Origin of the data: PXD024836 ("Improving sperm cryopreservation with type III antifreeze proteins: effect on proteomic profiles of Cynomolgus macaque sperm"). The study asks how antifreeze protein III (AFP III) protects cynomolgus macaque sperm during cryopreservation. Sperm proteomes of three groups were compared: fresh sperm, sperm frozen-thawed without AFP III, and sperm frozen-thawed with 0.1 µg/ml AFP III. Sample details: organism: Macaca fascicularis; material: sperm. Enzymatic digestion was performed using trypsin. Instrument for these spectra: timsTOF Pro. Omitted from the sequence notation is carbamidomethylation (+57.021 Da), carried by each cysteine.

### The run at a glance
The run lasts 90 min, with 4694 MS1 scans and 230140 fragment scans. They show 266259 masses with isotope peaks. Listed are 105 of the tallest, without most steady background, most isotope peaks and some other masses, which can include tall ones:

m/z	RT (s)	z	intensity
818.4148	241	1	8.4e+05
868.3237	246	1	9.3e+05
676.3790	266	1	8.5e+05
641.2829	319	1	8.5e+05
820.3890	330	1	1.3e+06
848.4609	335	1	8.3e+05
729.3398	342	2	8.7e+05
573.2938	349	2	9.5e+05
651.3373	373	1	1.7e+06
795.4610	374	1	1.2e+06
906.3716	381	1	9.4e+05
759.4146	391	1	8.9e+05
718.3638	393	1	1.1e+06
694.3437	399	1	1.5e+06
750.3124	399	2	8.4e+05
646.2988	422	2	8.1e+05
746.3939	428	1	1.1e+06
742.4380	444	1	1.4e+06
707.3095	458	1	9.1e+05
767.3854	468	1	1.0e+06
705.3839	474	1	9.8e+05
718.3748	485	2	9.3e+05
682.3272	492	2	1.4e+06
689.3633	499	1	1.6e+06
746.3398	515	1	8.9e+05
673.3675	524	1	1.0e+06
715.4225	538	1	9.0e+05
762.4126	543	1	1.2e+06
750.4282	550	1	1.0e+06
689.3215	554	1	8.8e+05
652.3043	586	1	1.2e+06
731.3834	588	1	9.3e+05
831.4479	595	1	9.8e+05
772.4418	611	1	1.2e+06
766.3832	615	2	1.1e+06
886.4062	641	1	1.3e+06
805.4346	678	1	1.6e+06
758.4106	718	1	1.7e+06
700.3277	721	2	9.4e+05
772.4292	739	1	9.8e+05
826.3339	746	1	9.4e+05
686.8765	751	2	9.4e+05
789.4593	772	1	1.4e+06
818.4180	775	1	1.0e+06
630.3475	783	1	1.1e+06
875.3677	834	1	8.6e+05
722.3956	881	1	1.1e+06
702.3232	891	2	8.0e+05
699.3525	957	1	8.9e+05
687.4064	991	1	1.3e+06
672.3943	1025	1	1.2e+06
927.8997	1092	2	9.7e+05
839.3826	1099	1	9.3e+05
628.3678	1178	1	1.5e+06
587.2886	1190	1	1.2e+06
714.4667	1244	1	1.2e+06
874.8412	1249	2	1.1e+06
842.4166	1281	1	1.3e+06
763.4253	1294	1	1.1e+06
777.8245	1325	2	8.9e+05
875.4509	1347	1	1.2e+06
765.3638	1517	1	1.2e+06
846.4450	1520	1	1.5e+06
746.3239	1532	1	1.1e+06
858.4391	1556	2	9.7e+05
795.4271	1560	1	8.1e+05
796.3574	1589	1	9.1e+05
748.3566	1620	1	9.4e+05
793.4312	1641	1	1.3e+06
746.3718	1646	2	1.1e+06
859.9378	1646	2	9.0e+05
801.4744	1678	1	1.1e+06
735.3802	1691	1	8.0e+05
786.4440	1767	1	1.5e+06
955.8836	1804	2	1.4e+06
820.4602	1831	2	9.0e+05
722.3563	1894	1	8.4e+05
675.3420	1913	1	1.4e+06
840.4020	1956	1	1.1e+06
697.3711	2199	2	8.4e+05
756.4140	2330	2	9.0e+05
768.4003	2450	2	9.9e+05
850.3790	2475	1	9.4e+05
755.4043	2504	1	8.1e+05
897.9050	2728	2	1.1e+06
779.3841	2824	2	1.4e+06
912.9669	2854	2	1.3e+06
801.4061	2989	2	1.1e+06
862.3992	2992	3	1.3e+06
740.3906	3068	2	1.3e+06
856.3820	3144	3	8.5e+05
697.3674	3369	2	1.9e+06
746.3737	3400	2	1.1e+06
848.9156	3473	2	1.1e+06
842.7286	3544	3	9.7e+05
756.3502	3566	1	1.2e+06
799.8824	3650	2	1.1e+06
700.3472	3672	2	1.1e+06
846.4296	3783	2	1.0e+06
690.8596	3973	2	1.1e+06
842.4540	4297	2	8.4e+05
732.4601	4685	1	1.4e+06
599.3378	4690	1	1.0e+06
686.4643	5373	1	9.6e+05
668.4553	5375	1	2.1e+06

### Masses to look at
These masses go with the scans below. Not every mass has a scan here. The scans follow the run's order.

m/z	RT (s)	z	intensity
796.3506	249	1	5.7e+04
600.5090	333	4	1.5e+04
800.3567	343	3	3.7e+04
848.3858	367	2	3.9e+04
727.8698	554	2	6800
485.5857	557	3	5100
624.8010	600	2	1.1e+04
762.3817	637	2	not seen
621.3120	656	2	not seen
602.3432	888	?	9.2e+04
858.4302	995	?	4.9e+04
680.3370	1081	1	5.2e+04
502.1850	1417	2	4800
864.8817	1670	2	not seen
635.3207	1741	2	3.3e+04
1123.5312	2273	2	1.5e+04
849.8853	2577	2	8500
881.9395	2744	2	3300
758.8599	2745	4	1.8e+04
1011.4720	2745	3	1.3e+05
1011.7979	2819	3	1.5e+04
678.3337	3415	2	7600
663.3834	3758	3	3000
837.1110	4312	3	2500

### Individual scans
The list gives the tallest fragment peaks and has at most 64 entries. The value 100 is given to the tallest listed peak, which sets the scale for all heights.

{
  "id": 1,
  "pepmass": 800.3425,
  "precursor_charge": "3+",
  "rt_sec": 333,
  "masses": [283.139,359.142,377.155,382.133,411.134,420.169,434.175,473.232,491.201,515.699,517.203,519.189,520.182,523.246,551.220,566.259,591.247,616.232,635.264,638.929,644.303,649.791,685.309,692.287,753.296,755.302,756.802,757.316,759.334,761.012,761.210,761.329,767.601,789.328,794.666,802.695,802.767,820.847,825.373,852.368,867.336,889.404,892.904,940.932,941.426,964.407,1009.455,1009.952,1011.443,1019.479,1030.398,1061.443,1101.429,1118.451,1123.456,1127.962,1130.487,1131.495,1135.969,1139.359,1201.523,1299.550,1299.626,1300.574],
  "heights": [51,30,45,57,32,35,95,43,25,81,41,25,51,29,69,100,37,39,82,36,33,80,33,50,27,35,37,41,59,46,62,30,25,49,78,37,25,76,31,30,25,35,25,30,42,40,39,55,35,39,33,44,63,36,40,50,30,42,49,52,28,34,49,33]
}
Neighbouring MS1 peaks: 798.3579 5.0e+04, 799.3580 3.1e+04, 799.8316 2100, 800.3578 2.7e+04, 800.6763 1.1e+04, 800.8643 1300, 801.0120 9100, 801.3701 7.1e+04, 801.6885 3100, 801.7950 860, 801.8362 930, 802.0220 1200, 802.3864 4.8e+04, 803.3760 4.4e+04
Call: HEDHPHNYAPANEKN[Deamidated]GNYYK (prob. 85%) or HEDHPHNYAPANEKNGN[Deamidated]YYK (prob. 10%)
Peak assignments (best match):
283.139	internal PAN
377.155	b6++
382.133	b3
434.175	b7++
473.232	y3
515.699	b8++
519.189	b4
551.220	b9++
591.247	b10-NH3++
616.232	b5
635.264	b11++
644.303	y5
649.791	y11++
685.309	y12++
692.287	b12++
753.296	b6
756.802	b13++
759.334	y6
794.666	precursor-NH3+++
820.847	b14++
867.336	b7
940.932	y16++
941.426	y16++ M+1
1009.455	y17++
1009.952	y17++ M+1
1030.398	b8
1101.429	b9
1118.451	b19-NH3++
1130.487	y9
1131.495	y19++
1201.523	y10

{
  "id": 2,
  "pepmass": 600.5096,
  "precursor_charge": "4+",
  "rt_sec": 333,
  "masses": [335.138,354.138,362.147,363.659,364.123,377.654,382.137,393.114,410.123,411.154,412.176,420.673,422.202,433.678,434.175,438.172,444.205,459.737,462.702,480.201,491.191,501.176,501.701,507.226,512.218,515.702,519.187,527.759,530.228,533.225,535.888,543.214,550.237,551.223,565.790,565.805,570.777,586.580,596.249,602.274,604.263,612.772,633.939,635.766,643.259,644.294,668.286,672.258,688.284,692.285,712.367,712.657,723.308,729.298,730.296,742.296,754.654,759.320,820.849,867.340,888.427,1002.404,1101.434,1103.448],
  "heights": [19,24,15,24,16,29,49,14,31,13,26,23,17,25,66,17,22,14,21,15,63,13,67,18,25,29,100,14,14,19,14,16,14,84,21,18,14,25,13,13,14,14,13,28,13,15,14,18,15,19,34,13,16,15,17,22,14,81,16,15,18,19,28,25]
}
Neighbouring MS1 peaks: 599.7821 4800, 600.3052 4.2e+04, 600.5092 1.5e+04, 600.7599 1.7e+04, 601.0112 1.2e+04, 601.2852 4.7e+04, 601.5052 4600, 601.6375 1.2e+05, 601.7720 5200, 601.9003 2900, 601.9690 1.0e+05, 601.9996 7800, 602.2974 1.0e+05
The same neutral mass as scan 1, in a different charge state and at about the same time. The peaks in common include scan 1's b7++, b8++, b9, b9++, b12++, b14++, y5 and y6.
Call: HEDHPHNYAPANEKN[Deamidated]GNYYK (prob. 75%)
Peak assignments:
354.138	a3
364.123	b3-H2O
412.176	internal PANE
434.175	b7++
444.205	y7++
491.191	a4
501.176	b4-H2O
512.218	internal PHNY
515.702	b8++
519.187	b4
551.223	b9++
596.249	precursor-NH3++++
644.294	y5
692.285	b12++
742.296	y6-NH3
754.654	y19+++
759.320	y6
820.849	b14++
867.340	b7
1101.434	b9

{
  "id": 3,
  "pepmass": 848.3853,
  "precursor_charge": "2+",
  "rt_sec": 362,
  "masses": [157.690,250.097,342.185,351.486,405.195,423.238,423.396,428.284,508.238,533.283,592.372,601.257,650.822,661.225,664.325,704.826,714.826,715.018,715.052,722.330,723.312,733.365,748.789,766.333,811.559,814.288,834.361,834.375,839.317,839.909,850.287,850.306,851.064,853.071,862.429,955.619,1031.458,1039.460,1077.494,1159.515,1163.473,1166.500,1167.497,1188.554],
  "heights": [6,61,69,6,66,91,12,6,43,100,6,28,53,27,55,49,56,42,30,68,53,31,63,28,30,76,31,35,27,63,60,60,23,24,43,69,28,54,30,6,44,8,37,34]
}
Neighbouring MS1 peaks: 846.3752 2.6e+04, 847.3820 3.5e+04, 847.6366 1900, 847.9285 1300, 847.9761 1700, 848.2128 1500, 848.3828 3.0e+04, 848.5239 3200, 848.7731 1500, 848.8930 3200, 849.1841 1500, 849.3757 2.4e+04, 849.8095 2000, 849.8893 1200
Call: AYQQQSQEAEKEEK (prob. 40%)
Peak assignments:
405.195	y3
533.283	y4
601.257	b5-H2O
722.330	y12-H2O++
733.365	y6
766.333	b13-H2O++
834.375	b7
862.429	y7
1077.494	y9
1163.473	b10
1188.554	y10-NH3

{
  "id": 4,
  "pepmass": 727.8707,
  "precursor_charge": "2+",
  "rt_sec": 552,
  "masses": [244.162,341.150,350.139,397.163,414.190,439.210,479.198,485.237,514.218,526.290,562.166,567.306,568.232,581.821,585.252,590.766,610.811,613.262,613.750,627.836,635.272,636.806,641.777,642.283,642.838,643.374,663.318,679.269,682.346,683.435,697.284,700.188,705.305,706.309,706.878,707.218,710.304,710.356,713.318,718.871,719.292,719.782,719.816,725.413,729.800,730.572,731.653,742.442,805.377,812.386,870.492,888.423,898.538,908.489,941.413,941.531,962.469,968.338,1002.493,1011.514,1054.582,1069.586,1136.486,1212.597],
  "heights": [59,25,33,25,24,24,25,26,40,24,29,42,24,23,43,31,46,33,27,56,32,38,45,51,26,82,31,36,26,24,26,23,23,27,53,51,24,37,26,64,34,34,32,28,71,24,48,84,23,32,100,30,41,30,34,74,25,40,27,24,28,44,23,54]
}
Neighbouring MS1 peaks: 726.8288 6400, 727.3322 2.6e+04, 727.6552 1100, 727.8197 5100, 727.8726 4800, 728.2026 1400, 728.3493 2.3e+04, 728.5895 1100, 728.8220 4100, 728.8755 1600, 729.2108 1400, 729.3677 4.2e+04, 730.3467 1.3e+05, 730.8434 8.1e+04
Call: AEGQQAQVEK[Carbamyl]VPK (prob. 90%)
Peak assignments:
244.162	y2
514.218	b5
526.290	y9-H2O++
568.232	b6-NH3
585.252	b6
627.836	y11++
643.374	y5
713.318	b7
718.871	precursor-H2O++
725.413	y6-NH3
742.442	y6
812.386	b8
870.492	y7
941.413	b9
941.531	y8
1069.586	y9

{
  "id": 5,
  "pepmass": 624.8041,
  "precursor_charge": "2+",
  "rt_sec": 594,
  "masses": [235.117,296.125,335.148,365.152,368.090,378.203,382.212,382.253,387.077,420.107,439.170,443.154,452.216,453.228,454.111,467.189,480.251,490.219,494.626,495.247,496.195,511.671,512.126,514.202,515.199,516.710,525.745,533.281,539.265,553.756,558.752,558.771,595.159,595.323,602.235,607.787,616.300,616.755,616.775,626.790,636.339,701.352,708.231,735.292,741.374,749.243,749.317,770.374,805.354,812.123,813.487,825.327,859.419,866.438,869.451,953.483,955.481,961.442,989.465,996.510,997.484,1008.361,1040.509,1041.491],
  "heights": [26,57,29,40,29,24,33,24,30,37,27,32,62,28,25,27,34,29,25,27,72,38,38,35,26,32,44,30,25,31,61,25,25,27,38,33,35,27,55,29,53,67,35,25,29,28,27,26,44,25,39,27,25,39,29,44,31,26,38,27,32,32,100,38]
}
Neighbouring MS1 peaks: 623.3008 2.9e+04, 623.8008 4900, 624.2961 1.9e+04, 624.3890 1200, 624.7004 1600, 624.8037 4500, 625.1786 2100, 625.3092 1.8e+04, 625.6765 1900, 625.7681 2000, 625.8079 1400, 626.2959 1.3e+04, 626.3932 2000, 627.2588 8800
Call: AHSSMVGVNLPH (prob. 99%)
Peak assignments:
235.117	y2-H2O
365.152	b4-H2O
480.251	y4
496.195	b5-H2O
514.202	b5
636.339	y6
866.438	y8
953.483	y9
1040.509	y10

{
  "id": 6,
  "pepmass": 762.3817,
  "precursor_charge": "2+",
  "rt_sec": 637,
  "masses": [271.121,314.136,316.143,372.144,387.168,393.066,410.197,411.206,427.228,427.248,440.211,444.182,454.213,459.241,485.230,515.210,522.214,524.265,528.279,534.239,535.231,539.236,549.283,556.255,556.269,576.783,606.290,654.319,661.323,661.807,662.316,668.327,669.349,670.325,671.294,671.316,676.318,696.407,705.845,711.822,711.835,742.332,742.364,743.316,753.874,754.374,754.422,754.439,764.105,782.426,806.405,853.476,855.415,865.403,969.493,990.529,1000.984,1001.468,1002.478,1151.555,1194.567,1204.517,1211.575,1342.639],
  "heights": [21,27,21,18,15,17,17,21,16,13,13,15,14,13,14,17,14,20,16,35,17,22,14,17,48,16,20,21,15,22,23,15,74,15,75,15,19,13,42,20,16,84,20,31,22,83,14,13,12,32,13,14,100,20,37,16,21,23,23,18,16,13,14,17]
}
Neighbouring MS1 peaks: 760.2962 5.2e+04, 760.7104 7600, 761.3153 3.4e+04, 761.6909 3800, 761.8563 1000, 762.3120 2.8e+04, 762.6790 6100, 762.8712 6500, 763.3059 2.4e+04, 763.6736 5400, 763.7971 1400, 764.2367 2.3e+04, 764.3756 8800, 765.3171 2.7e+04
Call: LAQNELIAHCQAR (prob. 99%)
Peak assignments:
372.144	internal QNE
410.197	b4-NH3
427.228	b4
427.248	internal ELIA
485.230	internal QNEL
534.239	y4
539.236	b5-NH3
549.283	y9++
556.269	b5
606.290	y10++
661.323	y11-H2O++
661.807	y11-NH3++
669.349	b6
670.325	y11++
671.294	y5
705.845	y12++
742.332	y6
753.874	precursor-NH3++
754.439	a7
782.426	b7
853.476	b8
855.415	y7
990.529	b9
1194.567	y10-NH3
1211.575	y10

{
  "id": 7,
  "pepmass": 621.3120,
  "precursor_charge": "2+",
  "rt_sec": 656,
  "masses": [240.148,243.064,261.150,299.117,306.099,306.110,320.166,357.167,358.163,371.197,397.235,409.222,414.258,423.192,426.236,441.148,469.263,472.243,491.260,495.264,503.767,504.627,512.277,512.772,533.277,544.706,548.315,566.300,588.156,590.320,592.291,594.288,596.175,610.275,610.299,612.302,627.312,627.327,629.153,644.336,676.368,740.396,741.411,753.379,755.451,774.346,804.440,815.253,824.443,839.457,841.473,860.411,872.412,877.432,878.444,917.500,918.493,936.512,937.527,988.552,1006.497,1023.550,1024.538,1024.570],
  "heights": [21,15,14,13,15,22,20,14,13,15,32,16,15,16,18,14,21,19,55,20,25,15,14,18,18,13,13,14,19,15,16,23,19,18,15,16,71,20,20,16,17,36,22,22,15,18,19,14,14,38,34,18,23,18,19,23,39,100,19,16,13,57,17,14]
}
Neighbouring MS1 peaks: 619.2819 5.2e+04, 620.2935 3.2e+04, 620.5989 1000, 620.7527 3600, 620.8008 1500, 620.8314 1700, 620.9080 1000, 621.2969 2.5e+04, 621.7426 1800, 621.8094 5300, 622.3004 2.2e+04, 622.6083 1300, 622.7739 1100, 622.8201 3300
Call: SMSPVLHTQNK (prob. 99%)
Peak assignments:
261.150	y2
306.110	b3
371.197	y3-H2O
472.243	y4-H2O
503.767	y9-NH3++
512.277	y9++
548.315	internal PVLHT
610.299	y5-NH3
612.302	precursor-H2O++
627.327	y5
676.368	internal PVLHTQ
740.396	y6
839.457	y7
918.493	y8-H2O
936.512	y8
1023.550	y9

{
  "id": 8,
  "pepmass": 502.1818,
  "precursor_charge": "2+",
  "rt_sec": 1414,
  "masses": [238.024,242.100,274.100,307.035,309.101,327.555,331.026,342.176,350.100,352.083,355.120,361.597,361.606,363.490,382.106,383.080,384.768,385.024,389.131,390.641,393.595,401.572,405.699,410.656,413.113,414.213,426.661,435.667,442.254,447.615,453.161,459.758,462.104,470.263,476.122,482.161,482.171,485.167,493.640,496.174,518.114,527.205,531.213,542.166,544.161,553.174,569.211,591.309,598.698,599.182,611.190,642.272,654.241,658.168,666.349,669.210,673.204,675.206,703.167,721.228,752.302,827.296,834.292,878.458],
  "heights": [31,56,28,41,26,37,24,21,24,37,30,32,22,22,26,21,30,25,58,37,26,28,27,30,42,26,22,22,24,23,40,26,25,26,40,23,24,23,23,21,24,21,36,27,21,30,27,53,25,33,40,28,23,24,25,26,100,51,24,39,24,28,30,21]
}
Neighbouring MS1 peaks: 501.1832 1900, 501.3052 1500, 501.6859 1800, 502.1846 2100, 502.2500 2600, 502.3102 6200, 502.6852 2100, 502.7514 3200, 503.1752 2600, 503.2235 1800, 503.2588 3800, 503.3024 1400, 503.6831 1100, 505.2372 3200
Call: no reliable match

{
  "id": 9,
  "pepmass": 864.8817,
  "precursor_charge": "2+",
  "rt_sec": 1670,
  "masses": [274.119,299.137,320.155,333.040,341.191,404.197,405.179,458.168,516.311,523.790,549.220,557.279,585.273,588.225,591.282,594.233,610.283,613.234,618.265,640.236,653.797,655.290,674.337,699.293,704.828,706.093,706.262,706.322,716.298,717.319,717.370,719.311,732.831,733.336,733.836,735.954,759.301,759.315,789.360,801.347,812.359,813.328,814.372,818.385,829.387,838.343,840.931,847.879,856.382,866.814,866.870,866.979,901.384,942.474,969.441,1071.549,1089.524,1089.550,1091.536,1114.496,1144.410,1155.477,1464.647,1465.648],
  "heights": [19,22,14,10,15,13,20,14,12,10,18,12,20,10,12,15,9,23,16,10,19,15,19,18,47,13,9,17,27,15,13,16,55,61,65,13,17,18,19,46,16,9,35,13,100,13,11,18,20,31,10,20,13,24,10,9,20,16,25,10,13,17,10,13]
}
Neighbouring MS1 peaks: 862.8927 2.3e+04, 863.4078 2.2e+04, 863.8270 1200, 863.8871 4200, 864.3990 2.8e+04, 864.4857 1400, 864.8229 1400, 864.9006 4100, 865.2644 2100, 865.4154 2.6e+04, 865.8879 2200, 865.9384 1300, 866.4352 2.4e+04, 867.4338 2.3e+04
Call: TYGTGCFLLCNTGHK (prob. 99%)
Peak assignments:
341.191	y3
405.179	b4-H2O
640.236	b6
653.797	y11++
699.293	y6-NH3
716.298	y6
732.831	y13++
733.336	y13++ M+1
733.836	y13++ M+2
812.359	y7-NH3
814.372	y14++
829.387	y7
856.382	precursor-NH3++
942.474	y8
1071.549	y9-H2O
1089.550	y9
1155.477	b10-H2O
1464.647	y13
1465.648	y13 M+1

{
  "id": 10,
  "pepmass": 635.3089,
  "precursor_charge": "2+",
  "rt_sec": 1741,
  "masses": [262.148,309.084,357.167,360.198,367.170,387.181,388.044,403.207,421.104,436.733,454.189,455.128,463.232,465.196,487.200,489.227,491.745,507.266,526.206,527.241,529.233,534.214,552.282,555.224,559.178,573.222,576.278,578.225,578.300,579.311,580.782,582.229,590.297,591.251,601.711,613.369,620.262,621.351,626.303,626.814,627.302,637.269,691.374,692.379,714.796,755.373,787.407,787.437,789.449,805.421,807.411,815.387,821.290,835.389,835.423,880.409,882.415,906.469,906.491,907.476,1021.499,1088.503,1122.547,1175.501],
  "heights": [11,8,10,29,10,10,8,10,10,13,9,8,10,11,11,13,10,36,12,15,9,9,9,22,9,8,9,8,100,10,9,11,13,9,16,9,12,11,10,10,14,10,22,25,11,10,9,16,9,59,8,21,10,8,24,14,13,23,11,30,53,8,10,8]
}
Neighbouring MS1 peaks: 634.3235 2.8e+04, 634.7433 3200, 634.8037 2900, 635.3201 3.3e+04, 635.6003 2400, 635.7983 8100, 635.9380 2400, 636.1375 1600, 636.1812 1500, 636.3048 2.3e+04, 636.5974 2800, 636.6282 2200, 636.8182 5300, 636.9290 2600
Call: FTDTNLAFNAR (prob. 99%)
Peak assignments:
360.198	y3
465.196	b4
507.266	y4
578.300	y5
626.303	precursor-H2O++
691.374	y6
805.421	y7
906.469	y8
1021.499	y9
1122.547	y10

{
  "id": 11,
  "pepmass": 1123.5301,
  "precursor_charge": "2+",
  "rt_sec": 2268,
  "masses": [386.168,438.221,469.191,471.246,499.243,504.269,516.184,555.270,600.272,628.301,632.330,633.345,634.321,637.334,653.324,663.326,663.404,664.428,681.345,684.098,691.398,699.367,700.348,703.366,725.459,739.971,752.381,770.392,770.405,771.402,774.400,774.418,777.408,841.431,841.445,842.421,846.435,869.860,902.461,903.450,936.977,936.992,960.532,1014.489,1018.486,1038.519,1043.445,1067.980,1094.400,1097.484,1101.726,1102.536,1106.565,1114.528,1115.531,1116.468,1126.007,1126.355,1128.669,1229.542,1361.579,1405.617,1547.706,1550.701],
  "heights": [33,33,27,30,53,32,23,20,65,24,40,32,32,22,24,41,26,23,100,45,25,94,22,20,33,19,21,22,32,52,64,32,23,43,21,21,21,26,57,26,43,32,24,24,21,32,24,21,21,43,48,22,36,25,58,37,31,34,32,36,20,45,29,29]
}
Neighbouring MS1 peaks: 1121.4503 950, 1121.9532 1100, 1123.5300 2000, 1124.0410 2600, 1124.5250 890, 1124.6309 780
Call: LAGEGATVAACDLDGAAAQETVR (prob. 90%)
Peak assignments:
499.243	b6
504.269	y4
632.330	y5
681.345	b8-H2O
699.367	b8
703.366	y6
752.381	b9-H2O
770.405	b9
774.418	y7
841.445	b10
902.461	y9
1114.528	precursor-H2O++
1116.468	b12
1405.617	y13
1547.706	y15

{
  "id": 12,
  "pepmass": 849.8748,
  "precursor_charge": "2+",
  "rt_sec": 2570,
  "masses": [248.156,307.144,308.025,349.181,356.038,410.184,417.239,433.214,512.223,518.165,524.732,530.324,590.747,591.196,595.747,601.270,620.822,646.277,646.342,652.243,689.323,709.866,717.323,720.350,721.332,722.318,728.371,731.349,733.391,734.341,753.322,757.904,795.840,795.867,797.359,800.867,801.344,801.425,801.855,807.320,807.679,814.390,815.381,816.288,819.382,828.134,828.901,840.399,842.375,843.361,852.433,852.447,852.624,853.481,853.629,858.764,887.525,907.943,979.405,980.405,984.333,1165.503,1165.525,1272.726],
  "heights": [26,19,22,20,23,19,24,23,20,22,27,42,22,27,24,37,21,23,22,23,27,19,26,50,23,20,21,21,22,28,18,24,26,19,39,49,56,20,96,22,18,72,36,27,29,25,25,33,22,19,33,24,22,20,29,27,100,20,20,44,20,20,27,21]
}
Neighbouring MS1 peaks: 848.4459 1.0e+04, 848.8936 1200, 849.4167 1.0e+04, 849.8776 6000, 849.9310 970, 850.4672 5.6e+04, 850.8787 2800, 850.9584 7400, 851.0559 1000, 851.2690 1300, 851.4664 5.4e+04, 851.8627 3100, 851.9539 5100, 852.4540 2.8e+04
Call: not identified

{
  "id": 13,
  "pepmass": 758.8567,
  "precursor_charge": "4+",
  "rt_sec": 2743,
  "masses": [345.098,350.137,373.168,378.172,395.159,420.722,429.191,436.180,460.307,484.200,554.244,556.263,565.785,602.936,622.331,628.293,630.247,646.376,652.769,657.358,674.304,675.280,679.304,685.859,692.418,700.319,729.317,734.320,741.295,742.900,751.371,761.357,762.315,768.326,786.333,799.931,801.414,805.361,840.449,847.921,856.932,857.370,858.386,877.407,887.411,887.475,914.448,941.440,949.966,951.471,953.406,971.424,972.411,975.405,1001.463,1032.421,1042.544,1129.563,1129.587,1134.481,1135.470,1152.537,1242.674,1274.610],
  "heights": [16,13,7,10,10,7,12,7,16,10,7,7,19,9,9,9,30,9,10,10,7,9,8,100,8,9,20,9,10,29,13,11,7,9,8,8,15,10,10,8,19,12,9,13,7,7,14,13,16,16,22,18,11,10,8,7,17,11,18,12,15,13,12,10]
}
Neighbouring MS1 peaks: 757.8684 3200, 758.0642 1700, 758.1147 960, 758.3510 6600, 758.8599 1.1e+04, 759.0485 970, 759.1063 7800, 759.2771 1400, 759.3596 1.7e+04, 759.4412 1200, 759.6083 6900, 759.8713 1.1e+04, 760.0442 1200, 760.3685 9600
Call: VGDTPCVGAGGYADNDIGAISTTGHGESILK (prob. 99%)
Peak assignments:
345.098	internal DND
373.168	b4
420.722	y8++
460.307	y4
630.247	b6
646.376	y6
657.358	y13++
685.859	y14++
729.317	b7
768.326	b8-H2O
786.333	b8
799.931	y16++
840.449	y8
847.921	y17-H2O++
856.932	y17++
857.370	b9
887.411	y27+++
914.448	y18++
941.440	y19-NH3++
949.966	y19++
953.406	b11-H2O
971.424	b11
1042.544	y10
1129.587	y11
1134.481	b12
1152.537	y24++
1242.674	y12

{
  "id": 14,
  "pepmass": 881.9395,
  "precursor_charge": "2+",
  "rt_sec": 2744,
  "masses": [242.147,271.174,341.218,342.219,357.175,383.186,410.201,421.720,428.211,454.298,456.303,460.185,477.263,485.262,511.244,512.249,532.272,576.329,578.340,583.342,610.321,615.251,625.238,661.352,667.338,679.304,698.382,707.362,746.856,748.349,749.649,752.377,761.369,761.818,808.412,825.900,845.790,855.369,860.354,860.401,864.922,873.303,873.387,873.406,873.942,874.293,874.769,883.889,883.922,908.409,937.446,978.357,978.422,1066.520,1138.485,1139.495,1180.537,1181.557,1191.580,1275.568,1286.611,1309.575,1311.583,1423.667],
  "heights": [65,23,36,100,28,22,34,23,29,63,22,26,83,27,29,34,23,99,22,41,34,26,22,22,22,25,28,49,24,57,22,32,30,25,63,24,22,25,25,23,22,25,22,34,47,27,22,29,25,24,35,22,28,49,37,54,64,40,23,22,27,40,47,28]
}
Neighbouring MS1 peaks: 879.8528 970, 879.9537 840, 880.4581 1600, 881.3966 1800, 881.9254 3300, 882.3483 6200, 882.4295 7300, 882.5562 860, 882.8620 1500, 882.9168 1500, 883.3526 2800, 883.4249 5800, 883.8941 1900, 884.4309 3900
Call: LQVLENEETMVSSVGK (prob. 99%)
Peak assignments:
242.147	b2
341.218	b3
357.175	internal LEN
454.298	b4
477.263	y5
576.329	y6
583.342	b5
707.362	y7
752.377	y14-H2O++
761.369	y14++
808.412	y8
937.446	b8-H2O
1180.537	y11
1286.611	b11
1309.575	y12

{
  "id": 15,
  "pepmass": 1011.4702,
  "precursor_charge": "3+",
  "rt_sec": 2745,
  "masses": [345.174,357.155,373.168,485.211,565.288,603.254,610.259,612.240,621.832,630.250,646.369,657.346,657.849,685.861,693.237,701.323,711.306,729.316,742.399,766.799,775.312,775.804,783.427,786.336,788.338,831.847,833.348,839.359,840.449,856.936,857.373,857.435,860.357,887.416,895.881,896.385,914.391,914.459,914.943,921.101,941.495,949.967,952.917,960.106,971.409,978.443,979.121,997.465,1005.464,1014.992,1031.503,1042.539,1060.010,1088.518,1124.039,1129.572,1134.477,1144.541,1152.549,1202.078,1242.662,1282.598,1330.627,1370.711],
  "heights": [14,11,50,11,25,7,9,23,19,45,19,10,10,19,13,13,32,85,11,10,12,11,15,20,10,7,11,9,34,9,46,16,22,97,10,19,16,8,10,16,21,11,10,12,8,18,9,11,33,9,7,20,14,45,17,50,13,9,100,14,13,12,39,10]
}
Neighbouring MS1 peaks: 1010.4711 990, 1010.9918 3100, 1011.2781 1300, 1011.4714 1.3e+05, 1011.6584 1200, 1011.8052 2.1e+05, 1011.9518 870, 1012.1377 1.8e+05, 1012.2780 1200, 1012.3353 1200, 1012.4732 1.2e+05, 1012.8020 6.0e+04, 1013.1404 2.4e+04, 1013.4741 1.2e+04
The same neutral mass as scan 13, in a different charge state and at about the same time. Recurring here: that scan's y11, y12, y13++, y14++, y17++, y18++, y19++ and y24++.
Call: VGDTPCVGAGGYADNDIGAISTTGHGESILK (prob. 98%)
Peak assignments:
345.174	a4
357.155	internal PCV
373.168	b4
485.211	internal PCVGA
565.288	y11++
612.240	b6-H2O
621.832	y12++
630.250	b6
646.369	y6
657.346	y13++
657.849	y13++ M+1
685.861	y14++
701.323	a7
711.306	b7-H2O
729.316	b7
742.399	y15++
783.427	y7
786.336	b8
839.359	b9-H2O
840.449	y8
856.936	y17++
857.373	b9
857.435	y17++ M+1
896.385	b10-H2O
914.391	b10
914.459	y18++
921.101	y28+++
941.495	y9
949.967	y19++
971.409	b11
978.443	y30+++
1005.464	precursor-H2O+++
1031.503	y20++
1042.539	y10
1060.010	y21++
1088.518	y22++
1124.039	y23++
1129.572	y11
1134.477	b12
1152.549	y24++
1202.078	y25++
1242.662	y12
1330.627	y27++
1370.711	y14

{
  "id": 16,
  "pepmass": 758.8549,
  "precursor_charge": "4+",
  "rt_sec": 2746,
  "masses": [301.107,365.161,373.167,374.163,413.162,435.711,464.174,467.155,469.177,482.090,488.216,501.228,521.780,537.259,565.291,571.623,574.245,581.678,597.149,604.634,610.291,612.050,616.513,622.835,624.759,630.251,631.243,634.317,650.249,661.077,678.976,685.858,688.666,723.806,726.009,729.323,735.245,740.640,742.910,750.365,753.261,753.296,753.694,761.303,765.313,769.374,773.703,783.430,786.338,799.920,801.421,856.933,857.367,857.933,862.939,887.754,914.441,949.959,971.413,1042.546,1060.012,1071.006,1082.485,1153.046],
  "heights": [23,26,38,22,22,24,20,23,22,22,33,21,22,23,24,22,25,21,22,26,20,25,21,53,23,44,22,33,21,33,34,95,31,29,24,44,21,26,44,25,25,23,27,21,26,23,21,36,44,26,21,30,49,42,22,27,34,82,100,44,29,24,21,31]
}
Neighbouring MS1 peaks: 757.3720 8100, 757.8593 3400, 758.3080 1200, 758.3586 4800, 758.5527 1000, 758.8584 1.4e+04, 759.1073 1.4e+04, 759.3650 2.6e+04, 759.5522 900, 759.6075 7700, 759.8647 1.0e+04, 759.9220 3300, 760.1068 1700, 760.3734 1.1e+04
Same neutral mass as scan 15, at another charge and at about the same time. Recurring here: that scan's y7, y10, y11++, y14++, y17++, y18++, y19++ and y21++.
Call: VGDTPCVGAGGYADNDIGAISTTGHGESILK (prob. 99%)
Peak assignments:
373.167	b4
464.174	internal YADN
521.780	y10++
565.291	y11++
571.623	y17+++
630.251	b6
685.858	y14++
726.009	y22+++
729.323	b7
783.430	y7
786.338	b8
799.920	y16++
856.933	y17++
857.367	b9
914.441	y18++
949.959	y19++
971.413	b11
1042.546	y10
1060.012	y21++

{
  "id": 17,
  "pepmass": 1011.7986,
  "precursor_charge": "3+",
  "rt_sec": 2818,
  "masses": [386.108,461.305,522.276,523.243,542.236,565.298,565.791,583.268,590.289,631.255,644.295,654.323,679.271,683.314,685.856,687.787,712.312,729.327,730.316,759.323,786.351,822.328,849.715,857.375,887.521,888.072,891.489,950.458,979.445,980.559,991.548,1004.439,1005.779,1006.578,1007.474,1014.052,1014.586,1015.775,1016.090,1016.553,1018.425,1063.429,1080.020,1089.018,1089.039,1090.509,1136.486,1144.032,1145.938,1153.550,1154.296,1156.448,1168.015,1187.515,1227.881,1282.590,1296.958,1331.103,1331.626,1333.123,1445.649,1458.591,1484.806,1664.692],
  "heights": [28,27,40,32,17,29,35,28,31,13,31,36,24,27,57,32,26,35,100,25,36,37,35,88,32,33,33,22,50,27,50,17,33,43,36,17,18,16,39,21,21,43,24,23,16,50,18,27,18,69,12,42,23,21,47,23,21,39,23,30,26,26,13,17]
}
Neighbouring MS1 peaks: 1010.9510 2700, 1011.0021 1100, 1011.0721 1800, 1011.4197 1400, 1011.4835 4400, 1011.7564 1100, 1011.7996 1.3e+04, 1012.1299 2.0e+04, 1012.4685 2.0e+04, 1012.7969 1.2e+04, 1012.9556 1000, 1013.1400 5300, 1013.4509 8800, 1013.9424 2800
Against scan 13, the neutral mass is about 0.98 Da heavier. Shared peaks include scan 13's b7, b8, b9 and y14++. Moved by the same mass, divided by the ion's charge: that scan's y19++ to 950.458.
Call: VGDTPCVGAGGYADN[Deamidated]DIGAISTTGHGESILK (prob. 70%)
Peak assignments:
542.236	internal PCVGAG
565.298	y11++
685.856	y14++
729.327	b7
786.351	b8
857.375	b9
950.458	y19++
1005.779	precursor-H2O+++
1080.020	y22-H2O++
1089.018	y22++
1144.032	y24-H2O++
1187.515	b13-H2O
1282.590	y26++
1331.103	y27++

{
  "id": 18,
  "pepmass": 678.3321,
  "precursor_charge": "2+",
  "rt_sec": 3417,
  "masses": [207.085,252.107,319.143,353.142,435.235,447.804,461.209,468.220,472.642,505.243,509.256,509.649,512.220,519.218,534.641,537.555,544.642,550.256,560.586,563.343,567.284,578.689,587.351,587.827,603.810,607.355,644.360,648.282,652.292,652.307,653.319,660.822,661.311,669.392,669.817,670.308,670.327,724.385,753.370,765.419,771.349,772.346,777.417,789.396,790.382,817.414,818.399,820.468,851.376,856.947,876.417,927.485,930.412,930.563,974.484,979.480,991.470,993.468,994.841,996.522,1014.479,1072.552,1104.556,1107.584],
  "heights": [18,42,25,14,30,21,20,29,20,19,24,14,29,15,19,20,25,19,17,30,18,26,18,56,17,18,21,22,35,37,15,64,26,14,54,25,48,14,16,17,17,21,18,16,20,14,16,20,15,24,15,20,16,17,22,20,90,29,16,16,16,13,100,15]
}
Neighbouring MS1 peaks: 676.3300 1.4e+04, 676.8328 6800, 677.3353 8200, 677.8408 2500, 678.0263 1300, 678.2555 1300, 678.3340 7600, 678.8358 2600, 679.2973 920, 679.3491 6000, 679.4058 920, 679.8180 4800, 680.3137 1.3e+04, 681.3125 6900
Call: NHLTTWLEDAR (prob. 30%)
Peak assignments:
252.107	b2
550.256	b5-NH3
567.284	b5
669.817	precursor-NH3++
753.370	b6
772.346	y6-NH3
789.396	y6
991.470	y8
1104.556	y9

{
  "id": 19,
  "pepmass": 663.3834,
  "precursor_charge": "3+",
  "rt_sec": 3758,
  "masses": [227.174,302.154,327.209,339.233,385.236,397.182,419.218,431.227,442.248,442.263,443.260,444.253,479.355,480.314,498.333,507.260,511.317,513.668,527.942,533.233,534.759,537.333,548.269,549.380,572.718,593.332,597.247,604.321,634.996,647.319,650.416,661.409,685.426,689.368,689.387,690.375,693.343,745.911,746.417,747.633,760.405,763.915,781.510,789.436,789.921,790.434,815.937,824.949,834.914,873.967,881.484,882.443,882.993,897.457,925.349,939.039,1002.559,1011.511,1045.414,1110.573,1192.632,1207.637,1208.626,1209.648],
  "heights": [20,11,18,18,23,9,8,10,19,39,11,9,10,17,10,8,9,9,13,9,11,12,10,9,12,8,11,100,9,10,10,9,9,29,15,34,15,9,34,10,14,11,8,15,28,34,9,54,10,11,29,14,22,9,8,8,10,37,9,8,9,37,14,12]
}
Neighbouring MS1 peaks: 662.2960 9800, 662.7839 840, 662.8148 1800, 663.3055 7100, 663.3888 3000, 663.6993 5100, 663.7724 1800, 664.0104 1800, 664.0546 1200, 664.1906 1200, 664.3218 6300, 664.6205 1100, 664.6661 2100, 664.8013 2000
Call: LLLASLGIPVNHLVEGSQK (prob. 99%)
Peak assignments:
227.174	b2
419.218	y4
480.314	b5-H2O
498.333	b5
548.269	y5
604.321	y11++
647.319	y6
650.416	b7-H2O
689.387	y13++
745.911	y14++
760.405	y7
781.510	b8
789.436	y15++
815.937	y16-H2O++
824.949	y16++
881.484	y17++
897.457	y8
1011.511	y9
1110.573	y10
1207.637	y11

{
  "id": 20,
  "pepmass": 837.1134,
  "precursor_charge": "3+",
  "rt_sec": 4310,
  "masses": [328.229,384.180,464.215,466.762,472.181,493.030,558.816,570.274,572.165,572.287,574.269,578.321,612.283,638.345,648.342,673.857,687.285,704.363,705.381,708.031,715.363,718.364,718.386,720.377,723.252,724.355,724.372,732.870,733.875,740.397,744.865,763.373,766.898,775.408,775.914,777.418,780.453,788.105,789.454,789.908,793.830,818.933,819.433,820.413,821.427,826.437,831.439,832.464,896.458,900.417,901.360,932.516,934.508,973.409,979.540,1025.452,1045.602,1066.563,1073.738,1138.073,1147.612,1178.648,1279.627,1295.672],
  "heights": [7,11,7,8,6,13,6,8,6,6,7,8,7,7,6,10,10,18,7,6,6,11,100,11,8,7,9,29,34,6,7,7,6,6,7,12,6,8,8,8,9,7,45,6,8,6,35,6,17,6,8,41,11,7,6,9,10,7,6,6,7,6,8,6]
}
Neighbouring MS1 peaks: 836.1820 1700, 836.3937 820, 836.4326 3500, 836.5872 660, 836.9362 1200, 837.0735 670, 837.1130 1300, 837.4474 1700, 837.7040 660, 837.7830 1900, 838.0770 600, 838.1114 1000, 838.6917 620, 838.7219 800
Call: GIALHPELFSIDNGLLTPTMKAK[Carbamyl] (prob. 35%) or GIALHPELFSIDNGLLTPTMK[Carbamyl]AK (prob. 5%)
Peak assignments (best match):
466.762	y8++
704.363	b13++
718.386	b7
724.355	b14-NH3++
732.870	b14++
819.433	y7
831.439	precursor-NH3+++
932.516	y8
1045.602	y9
1178.648	b11

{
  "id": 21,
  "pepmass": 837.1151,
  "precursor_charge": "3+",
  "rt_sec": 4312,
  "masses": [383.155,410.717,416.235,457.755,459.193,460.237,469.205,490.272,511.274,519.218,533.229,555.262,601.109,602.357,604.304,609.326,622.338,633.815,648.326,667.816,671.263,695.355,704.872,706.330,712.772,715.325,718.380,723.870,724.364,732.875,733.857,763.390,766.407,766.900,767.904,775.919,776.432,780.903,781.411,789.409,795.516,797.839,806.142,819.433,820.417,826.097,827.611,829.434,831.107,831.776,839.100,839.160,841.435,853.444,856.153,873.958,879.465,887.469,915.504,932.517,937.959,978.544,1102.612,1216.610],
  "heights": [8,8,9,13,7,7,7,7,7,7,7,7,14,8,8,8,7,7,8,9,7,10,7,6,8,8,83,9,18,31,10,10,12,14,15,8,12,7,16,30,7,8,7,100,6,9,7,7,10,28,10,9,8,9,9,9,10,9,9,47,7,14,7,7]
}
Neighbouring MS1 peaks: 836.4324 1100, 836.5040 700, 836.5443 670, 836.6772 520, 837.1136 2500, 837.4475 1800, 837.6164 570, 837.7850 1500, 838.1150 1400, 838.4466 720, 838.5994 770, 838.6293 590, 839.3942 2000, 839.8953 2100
Call: GIALHPELFSIDNGLLTPTMKAK[Carbamyl] (prob. 30%) or GIALHPELFSIDNGLLTPTMK[Carbamyl]AK (prob. 10%)
Peak assignments (best match):
416.235	b8++
457.755	y8-H2O++
604.304	y5-NH3
695.355	b13-H2O++
718.380	b7
723.870	b14-H2O++
724.364	b14-NH3++
732.875	b14++
766.407	y14++
780.903	b15-NH3++
789.409	b15++
819.433	y7
831.107	precursor-H2O+++
887.469	b17-H2O++
915.504	y8-NH3
932.517	y8
978.544	b9
1102.612	y10

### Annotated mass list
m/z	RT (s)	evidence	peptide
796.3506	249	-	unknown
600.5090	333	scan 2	HEDHPHNYAPANEKN[Deamidated]GNYYK (uncertain)
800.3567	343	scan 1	HEDHPHNYAPANEKN[Deamidated]GNYYK (site uncertain)
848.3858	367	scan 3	AYQQQSQEAEKEEK (only a guess)
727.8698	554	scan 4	AEGQQAQVEK[Carbamyl]VPK
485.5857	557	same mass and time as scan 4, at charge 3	AEGQQAQVEK[Carbamyl]VPK
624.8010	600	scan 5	AHSSMVGVNLPH
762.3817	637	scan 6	LAQNELIAHCQAR
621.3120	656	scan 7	SMSPVLHTQNK
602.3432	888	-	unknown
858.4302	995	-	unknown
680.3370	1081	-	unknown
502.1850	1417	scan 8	unknown
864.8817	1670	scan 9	TYGTGCFLLCNTGHK
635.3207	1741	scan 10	FTDTNLAFNAR
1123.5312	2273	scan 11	LAGEGATVAACDLDGAAAQETVR
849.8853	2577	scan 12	unknown
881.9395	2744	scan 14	LQVLENEETMVSSVGK
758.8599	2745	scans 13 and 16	VGDTPCVGAGGYADNDIGAISTTGHGESILK
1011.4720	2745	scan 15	VGDTPCVGAGGYADNDIGAISTTGHGESILK
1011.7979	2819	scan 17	VGDTPCVGAGGYADN[Deamidated]DIGAISTTGHGESILK (uncertain)
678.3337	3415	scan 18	NHLTTWLEDAR (only a guess)
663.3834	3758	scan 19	LLLASLGIPVNHLVEGSQK
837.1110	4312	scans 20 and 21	GIALHPELFSIDNGLLTPTMKAK[Carbamyl] (only a guess)